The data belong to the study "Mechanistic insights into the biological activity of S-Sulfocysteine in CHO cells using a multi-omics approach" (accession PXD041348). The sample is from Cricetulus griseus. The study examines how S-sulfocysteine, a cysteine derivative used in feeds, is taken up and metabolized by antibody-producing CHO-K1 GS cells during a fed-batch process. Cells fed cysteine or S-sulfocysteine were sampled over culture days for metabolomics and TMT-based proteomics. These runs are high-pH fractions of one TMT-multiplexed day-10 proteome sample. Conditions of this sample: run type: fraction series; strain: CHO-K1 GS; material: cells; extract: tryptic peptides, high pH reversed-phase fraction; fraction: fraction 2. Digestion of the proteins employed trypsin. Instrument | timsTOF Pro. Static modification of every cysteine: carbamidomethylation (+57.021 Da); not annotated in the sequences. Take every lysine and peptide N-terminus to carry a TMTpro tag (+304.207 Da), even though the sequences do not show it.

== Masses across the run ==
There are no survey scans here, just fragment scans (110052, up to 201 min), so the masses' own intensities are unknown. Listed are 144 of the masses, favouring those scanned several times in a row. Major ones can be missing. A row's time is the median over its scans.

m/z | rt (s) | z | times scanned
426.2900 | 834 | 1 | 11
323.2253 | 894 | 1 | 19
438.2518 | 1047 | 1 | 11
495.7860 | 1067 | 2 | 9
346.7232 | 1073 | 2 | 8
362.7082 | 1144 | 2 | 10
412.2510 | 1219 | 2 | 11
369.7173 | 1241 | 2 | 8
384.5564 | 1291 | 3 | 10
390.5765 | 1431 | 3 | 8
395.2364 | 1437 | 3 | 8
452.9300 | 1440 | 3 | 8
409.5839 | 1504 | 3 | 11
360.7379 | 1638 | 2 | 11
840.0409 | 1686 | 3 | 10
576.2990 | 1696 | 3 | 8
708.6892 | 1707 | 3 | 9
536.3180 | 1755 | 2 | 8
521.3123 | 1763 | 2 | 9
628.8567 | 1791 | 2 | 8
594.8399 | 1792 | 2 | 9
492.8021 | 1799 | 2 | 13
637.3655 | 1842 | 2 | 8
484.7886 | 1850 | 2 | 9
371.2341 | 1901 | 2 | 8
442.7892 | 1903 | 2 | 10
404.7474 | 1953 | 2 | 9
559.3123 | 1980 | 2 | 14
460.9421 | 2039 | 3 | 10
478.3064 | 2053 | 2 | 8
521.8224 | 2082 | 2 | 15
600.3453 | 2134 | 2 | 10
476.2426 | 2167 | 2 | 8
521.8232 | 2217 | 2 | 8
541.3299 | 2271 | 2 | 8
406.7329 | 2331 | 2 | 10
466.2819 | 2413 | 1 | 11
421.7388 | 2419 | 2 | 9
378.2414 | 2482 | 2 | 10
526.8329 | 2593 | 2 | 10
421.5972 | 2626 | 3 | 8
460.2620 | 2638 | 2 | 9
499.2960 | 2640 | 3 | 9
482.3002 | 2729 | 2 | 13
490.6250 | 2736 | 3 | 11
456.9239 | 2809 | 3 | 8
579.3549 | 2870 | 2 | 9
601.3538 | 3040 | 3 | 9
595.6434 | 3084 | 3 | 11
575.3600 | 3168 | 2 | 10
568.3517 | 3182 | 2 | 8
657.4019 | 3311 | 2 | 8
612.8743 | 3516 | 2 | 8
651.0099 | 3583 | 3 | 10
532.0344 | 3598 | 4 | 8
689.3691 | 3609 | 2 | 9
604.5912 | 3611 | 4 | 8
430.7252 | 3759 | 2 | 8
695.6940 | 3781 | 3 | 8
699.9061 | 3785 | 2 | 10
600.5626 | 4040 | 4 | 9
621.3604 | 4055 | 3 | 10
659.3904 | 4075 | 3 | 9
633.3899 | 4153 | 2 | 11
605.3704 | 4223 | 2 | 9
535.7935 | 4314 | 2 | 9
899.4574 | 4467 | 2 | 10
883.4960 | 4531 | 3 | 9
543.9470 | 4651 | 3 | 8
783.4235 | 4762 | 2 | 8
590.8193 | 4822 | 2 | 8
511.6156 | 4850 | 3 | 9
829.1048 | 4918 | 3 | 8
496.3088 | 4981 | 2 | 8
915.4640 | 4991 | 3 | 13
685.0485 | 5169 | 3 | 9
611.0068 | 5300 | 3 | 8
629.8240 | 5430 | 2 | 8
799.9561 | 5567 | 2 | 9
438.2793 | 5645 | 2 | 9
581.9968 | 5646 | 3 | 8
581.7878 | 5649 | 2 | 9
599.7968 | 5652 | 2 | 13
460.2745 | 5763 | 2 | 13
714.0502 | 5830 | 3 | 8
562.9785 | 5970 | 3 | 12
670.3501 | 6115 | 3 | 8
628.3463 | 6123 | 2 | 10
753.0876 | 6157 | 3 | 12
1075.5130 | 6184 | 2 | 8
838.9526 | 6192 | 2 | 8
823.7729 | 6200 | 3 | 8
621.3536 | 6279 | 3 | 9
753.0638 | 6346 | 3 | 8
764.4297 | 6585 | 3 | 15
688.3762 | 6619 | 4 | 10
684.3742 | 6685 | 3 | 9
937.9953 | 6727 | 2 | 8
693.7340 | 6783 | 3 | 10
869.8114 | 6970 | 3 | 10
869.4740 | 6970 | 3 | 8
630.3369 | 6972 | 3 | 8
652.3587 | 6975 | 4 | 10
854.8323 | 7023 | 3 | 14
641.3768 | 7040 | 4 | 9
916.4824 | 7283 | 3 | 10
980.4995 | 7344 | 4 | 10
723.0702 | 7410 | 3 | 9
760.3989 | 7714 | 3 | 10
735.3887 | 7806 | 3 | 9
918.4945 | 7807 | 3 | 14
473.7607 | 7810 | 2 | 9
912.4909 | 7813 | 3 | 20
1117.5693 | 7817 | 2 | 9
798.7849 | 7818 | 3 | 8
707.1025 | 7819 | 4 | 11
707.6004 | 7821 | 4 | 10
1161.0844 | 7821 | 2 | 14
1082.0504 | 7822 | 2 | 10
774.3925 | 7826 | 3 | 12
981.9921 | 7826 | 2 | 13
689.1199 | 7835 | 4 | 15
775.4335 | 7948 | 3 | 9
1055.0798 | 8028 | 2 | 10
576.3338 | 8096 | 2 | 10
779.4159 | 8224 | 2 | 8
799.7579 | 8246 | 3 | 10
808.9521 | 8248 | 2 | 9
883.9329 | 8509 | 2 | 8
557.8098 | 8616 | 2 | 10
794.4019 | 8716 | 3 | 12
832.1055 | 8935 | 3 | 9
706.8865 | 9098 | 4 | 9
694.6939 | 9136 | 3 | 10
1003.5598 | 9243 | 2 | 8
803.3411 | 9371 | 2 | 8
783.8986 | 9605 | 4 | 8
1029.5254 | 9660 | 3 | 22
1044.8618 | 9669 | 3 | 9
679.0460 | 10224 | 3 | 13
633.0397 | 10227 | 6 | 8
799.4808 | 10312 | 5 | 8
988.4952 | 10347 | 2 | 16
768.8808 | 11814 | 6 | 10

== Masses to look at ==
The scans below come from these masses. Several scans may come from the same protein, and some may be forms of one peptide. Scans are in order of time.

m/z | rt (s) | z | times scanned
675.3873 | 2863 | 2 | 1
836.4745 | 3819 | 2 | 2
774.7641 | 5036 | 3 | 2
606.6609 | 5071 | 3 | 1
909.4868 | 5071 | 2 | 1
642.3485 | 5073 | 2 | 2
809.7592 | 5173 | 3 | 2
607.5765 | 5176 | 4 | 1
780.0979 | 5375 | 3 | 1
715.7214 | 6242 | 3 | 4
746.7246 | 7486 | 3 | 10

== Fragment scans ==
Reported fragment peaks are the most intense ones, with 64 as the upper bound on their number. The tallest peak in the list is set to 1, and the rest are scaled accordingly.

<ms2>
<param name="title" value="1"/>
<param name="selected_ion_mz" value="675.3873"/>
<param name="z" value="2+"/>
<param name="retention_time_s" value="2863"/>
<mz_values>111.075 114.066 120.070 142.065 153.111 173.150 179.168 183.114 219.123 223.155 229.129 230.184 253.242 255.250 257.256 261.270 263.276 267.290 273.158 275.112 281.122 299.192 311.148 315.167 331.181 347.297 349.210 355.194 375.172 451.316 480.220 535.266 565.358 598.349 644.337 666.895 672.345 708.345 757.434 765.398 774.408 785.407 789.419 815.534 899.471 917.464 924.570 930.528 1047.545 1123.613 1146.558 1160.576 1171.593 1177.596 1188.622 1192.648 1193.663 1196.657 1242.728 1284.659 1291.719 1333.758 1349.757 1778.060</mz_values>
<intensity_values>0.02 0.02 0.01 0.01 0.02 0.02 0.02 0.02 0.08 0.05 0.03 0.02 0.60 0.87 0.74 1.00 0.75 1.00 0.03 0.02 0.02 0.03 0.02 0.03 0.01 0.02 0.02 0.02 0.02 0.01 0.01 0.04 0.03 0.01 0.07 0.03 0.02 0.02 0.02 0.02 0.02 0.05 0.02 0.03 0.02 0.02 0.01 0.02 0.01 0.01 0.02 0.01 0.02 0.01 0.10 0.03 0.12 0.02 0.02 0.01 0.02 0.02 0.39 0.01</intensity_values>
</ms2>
Matched peaks: nothing assigned
Assignment: unidentified

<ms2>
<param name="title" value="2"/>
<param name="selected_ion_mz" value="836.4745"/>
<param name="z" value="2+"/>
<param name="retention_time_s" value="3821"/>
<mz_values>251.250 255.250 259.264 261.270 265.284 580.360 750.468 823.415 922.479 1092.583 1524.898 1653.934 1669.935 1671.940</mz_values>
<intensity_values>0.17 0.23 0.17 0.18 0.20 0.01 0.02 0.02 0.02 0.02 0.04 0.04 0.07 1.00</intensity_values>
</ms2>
Matched peaks: 580.360 is y2 +KE, 750.468 is y4 +AV, 823.415 is b5, 922.479 is b6 +V, 1092.583 is b8 +AV, 1524.898 is b9 +K, 1671.940 is parent
Assignment: SSEQSVAVKE (0.90)

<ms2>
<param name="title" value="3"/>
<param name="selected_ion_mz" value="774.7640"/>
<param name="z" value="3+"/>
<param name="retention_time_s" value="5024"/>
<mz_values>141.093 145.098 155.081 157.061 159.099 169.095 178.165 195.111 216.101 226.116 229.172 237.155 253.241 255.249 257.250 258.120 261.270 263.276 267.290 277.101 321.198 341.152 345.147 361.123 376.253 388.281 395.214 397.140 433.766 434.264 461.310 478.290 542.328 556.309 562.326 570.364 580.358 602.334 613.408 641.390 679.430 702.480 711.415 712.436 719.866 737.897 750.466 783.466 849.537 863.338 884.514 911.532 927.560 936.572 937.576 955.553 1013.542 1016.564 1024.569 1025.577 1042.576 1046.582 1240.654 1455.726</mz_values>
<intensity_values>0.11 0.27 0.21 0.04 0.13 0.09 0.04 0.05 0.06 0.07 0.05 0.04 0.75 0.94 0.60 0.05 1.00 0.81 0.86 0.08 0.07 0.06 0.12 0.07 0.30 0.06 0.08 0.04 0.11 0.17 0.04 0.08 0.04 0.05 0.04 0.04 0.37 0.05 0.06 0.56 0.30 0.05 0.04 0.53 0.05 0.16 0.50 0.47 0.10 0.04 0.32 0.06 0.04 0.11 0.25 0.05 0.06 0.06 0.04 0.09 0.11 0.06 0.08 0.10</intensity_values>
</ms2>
Matched peaks: 580.358 is y2 +KE, 679.430 is y3 +V, 750.466 is y4 +A, 849.537 is y5 +V, 936.572 is y6 +S, 376.253 is b1 +A, 570.364 is b3 +PP, 641.390 is b4 +A, 712.436 is b5 +A, 783.466 is b6 +A, 884.514 is b7 +T, 955.553 is b8 +A, 1042.576 is b9 +S, 1024.569 is b9-H2O, 1240.654 is b11-H2O, 1455.726 is b13-H2O, 927.560 is a8, 702.480 is VAVK internal
Assignment: APPAAATASSEQSVAVKE (0.99)

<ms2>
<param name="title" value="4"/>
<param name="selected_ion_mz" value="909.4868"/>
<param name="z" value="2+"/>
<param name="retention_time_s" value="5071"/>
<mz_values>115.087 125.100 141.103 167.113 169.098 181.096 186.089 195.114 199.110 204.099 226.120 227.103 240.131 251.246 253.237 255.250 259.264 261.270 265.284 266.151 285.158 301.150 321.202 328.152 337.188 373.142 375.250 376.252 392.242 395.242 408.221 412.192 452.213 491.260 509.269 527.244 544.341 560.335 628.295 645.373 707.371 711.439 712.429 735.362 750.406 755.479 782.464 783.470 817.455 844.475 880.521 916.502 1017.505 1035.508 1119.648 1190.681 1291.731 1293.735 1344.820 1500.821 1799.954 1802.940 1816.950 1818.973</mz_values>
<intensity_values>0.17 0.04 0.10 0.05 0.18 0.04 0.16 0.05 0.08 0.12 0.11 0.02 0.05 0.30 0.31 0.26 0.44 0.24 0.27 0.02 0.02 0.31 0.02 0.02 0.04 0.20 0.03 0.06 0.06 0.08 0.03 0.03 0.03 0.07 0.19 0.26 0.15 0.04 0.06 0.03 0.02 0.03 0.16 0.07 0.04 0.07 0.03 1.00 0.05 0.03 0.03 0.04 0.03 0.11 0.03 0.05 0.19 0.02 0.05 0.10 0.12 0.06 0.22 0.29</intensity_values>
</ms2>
Matched peaks: 204.099 is y2 +QG, 301.150 is y3 +P, 527.244 is y5 +PE, 628.295 is y6 +T, 1035.508 is y11, 376.252 is b1 +A, 544.341 is b3 +PA, 712.429 is b5 +PA, 783.470 is b6 +A, 880.521 is b7 +P, 1119.648 is b10 +PAA, 1190.681 is b11 +A, 1291.731 is b12 +T, 186.089 is y2-H2O, 1017.505 is y11-H2O, 266.151 is PAP internal, 328.152 is TPE internal, 337.188 is PAPA internal, 408.221 is PAPAA internal, 452.213 is PEPQ internal, 509.269 is PPAAAT internal
Assignment: APAPAAPPAAATPEPQG (0.99)

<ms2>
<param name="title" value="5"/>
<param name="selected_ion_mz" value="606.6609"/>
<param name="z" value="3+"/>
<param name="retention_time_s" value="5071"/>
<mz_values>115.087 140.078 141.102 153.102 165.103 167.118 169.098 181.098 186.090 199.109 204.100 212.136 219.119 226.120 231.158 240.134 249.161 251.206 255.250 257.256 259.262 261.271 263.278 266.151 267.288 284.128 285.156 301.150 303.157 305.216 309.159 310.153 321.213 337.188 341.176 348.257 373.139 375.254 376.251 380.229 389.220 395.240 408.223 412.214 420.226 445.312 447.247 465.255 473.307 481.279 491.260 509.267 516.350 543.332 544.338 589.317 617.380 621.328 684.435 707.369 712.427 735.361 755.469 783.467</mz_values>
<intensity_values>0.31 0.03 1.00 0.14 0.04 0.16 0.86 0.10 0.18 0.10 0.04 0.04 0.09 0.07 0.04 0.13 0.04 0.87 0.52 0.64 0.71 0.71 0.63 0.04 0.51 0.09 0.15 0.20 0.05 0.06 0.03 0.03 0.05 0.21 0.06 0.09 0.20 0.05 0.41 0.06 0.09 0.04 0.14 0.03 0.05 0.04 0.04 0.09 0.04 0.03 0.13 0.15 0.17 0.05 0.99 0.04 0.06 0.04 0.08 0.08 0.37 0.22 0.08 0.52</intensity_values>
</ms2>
Same neutral mass as scan 4, at another charge and at about the same time. Recurring here: that scan's b1, b3, b5, b6, y2 and y3.
Matched peaks: 204.100 is y2 +QG, 301.150 is y3 +P, 376.251 is b1 +A, 473.307 is b2 +P, 544.338 is b3 +A, 712.427 is b5 +PA, 783.467 is b6 +A, 284.128 is y3-NH3, 348.257 is a1, 445.312 is a2, 516.350 is a3, 684.435 is a5, 755.469 is a6, 240.134 is APA internal, 266.151 is PAP internal, 337.188 is PAPA internal, 408.223 is PAPAA internal, 509.267 is PPAAAT internal, 305.216 is cleaved tag
Assignment: APAPAAPPAAATPEPQG (0.70)

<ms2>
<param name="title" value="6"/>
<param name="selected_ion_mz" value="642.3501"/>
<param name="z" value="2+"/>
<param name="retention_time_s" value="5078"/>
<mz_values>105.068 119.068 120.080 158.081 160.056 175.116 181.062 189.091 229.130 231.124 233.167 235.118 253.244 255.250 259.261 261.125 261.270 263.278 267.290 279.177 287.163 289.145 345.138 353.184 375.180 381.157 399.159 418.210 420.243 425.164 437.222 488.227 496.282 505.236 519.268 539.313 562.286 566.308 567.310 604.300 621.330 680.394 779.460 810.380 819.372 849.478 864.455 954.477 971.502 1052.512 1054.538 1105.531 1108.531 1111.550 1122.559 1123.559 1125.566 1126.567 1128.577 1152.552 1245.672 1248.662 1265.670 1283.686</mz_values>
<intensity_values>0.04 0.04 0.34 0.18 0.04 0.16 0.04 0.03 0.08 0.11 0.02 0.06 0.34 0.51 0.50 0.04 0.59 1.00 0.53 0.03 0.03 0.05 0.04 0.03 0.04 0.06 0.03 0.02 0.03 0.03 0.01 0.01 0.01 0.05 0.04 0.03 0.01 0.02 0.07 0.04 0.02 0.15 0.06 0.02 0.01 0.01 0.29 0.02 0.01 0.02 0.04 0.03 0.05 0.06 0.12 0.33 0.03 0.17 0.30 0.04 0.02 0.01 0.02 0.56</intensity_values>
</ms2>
Matched peaks: 175.116 is y1 +R, 418.210 is y3 +QD, 505.236 is y4 +S, 604.300 is y5 +V, 864.455 is y7 +FL, 420.243 is b1 +D, 567.310 is b2 +F, 680.394 is b3 +L, 779.460 is b4 +V, 539.313 is a2, 1283.686 is parent, 120.080 is Imm-F
Assignment: DFLVSQDR (0.99)

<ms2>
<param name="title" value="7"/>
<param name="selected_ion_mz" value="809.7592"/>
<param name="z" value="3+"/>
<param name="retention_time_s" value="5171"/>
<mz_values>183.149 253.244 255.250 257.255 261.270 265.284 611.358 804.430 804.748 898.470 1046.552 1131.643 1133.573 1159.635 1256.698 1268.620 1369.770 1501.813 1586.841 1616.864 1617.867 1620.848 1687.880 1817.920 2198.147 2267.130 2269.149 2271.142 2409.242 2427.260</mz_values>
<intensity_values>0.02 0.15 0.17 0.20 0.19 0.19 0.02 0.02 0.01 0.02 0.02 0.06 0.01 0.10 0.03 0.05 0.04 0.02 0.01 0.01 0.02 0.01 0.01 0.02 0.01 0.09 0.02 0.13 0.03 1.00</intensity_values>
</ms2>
Matched peaks: 611.358 is y2 +CK, 898.470 is y5 +GTE, 1268.620 is y8 +PLC, 1046.552 is b6, 1159.635 is b7 +L, 1256.698 is b8 +P, 1369.770 is b9 +L, 1586.841 is b11 +CG, 1687.880 is b12 +T, 1131.643 is a7, 2427.260 is parent
Assignment: DRVEQNLPLCGTECK (0.90)

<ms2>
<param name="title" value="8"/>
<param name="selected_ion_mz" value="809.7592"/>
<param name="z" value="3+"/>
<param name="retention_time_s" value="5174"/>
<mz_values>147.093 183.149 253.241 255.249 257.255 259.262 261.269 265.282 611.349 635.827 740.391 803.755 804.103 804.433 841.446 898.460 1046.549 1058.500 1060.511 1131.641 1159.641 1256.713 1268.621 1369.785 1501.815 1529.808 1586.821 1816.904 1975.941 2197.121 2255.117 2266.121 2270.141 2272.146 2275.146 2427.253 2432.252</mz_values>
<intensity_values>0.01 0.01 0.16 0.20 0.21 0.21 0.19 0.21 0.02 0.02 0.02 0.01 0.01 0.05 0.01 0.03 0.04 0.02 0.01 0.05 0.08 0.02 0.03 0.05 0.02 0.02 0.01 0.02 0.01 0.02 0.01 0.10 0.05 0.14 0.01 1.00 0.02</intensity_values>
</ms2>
Same precursor as scan 7 and at about the same time. The peaks in common include scan 7's b6, b7, b8, b9, b11, y2, y5 and y8.
Matched peaks: 611.349 is y2 +CK, 740.391 is y3 +E, 841.446 is y4 +T, 898.460 is y5 +G, 1058.500 is y6 +C, 1268.621 is y8 +PL, 1046.549 is b6, 1159.641 is b7 +L, 1256.713 is b8 +P, 1369.785 is b9 +L, 1529.808 is b10 +C, 1586.821 is b11 +G, 1816.904 is b13 +TE, 1131.641 is a7, 1501.815 is a10, 803.755 is parent-H2O+++, 2427.253 is parent
Assignment: DRVEQNLPLCGTECK (0.90)

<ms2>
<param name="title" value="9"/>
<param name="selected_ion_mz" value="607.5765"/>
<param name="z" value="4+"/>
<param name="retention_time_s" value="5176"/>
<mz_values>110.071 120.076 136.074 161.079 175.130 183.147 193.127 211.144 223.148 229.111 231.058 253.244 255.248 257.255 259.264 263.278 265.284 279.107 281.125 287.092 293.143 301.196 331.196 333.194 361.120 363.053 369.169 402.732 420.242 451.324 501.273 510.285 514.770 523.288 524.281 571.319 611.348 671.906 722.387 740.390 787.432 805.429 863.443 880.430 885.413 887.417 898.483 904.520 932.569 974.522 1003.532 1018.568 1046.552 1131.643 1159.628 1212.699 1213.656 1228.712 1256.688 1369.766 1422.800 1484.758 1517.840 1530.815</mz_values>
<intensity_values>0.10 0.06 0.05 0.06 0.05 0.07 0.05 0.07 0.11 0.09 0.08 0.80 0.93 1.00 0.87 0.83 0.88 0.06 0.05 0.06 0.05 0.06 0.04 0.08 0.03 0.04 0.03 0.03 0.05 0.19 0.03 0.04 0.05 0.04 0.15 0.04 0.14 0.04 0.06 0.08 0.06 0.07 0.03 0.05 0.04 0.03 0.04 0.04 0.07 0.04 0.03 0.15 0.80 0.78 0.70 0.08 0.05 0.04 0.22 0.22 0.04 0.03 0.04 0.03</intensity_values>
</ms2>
The same neutral mass as scan 7, in a different charge state and at about the same time. Recurring here: scan 7's b6, b7, b8, b9 and y2.
Matched peaks: 451.324 is y1 +K, 611.348 is y2 +C, 740.390 is y3 +E, 420.242 is b1 +D, 402.732 is b4++ +RVE, 1046.552 is b6 +QN, 1159.628 is b7 +L, 1256.688 is b8 +P, 1369.766 is b9 +L, 722.387 is y3-H2O, 787.432 is b4-NH3, 514.770 is b6-H2O++, 571.319 is b7-H2O++, 1131.643 is a7
Assignment: DRVEQNLPLCGTECK (0.90)

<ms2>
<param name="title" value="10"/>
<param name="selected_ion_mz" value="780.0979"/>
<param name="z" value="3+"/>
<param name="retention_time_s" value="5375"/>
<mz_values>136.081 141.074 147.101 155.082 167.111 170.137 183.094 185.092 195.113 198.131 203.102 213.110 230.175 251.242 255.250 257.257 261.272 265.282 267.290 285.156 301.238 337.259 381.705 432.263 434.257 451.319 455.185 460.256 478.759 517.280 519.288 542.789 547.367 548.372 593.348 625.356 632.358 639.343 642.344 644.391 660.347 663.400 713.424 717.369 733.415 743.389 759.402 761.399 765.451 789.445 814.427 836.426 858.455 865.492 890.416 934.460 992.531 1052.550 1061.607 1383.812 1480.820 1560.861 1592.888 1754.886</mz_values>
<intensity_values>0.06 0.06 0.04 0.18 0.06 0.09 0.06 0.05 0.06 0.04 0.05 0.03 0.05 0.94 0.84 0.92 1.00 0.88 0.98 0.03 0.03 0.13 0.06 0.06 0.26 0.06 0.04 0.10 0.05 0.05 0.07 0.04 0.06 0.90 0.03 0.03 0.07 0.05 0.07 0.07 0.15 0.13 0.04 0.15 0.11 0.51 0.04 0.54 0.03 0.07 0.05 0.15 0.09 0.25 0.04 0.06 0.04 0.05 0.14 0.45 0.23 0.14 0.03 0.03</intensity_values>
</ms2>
Matched peaks: 451.319 is y1 +K, 548.372 is y2 +P, 663.400 is y3 +D, 865.492 is y5 +TT, 1061.607 is y7 +PV, 1480.820 is y12, 789.445 is y13++ +P, 434.257 is b1 +E, 660.347 is b3 +PE, 761.399 is b4 +T, 858.455 is b5 +P, 1052.550 is b7 +PP, 1560.861 is y13-NH3, 642.344 is b3-H2O, 743.389 is b4-H2O, 632.358 is a3, 460.256 is PPPPA internal, 519.288 is PPAGPV internal
Assignment: EPETPPPPAGPVTTDPK (0.99)

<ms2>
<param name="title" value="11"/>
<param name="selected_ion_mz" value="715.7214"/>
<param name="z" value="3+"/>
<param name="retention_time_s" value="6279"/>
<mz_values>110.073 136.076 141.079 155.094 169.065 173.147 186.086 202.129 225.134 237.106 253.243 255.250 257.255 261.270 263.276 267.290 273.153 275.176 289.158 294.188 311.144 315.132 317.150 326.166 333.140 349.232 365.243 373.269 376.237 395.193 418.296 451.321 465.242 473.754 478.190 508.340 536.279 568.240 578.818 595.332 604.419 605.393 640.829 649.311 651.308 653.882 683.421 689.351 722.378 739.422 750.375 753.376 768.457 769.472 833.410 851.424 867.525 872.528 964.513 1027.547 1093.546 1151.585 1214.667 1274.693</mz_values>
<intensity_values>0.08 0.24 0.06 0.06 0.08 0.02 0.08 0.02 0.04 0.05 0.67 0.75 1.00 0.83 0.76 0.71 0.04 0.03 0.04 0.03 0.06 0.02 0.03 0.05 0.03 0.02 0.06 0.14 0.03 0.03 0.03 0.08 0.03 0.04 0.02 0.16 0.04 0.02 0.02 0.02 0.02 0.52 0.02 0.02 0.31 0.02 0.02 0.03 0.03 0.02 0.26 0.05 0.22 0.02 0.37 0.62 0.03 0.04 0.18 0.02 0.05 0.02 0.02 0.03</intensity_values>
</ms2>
Matched peaks: 451.321 is y1 +K, 508.340 is y2 +G, 605.393 is y3 +P, 768.457 is y4 +Y, 867.525 is y5 +V, 465.242 is b1 +C, 536.279 is b2 +A, 651.308 is b3 +D, 750.375 is b4 +V, 851.424 is b5 +T, 964.513 is b6 +L, 1093.546 is b7 +E, 833.410 is b5-H2O, 722.378 is a4, 315.132 is EGQ internal, 136.076 is Imm-Y
Assignment: CADVTLEGQVYPGK (0.99)

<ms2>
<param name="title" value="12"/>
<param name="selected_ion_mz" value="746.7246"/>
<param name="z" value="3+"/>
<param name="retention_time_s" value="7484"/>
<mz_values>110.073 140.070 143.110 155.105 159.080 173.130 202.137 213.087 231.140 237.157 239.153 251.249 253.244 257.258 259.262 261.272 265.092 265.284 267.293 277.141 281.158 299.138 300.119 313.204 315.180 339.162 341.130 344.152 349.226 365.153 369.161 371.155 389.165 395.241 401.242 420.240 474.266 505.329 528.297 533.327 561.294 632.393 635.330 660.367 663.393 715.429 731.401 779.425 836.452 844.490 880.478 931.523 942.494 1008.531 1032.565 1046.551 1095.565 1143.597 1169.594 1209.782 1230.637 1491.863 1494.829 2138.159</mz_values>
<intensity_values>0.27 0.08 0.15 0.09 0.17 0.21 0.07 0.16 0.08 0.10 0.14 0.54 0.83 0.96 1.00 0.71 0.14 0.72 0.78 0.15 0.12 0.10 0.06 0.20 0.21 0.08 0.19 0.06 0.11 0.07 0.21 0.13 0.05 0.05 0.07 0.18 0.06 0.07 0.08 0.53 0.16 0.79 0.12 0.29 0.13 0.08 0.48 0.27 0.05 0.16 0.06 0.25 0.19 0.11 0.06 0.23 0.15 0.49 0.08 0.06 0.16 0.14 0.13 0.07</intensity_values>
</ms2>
Matched peaks: nothing assigned
Assignment: unassigned

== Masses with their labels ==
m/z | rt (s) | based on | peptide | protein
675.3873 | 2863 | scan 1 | unknown | -
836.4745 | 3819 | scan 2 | SSEQSVAVKE | Brain abundant, membrane attached signal protein 1 (A0A8C2LTY0)
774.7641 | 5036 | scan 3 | APPAAATASSEQSVAVKE | Brain abundant, membrane attached signal protein 1 (A0A8C2LTY0)
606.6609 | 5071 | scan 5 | APAPAAPPAAATPEPQG (uncertain) | Brain abundant, membrane attached signal protein 1 (A0A8C2LTY0), if the peptide is right
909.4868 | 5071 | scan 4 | APAPAAPPAAATPEPQG | Brain abundant, membrane attached signal protein 1 (A0A8C2LTY0)
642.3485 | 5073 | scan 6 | DFLVSQDR | Mesd
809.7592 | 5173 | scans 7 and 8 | DRVEQNLPLCGTECK | Aar2
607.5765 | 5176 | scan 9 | DRVEQNLPLCGTECK | Aar2
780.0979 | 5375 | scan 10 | EPETPPPPAGPVTTDPK | Putative UPF0235 protein C15orf40 like protein (A0A061IC18)
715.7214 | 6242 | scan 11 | CADVTLEGQVYPGK | Mesd
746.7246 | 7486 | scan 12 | unknown | -

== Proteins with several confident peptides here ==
- Scans 2, 3 and 4: 3 peptides of Brain abundant, membrane attached signal protein 1 (LOC113833947, A0A8C2LTY0). These scans cover residues 197-213 and 215-232 of its 232 residues. Scan 5 may belong here too.
- Scans 6 and 11: 2 peptides of LRP chaperone MESD (Mesd, G3I9P1). These scans cover residues 164-185 of its 226 residues.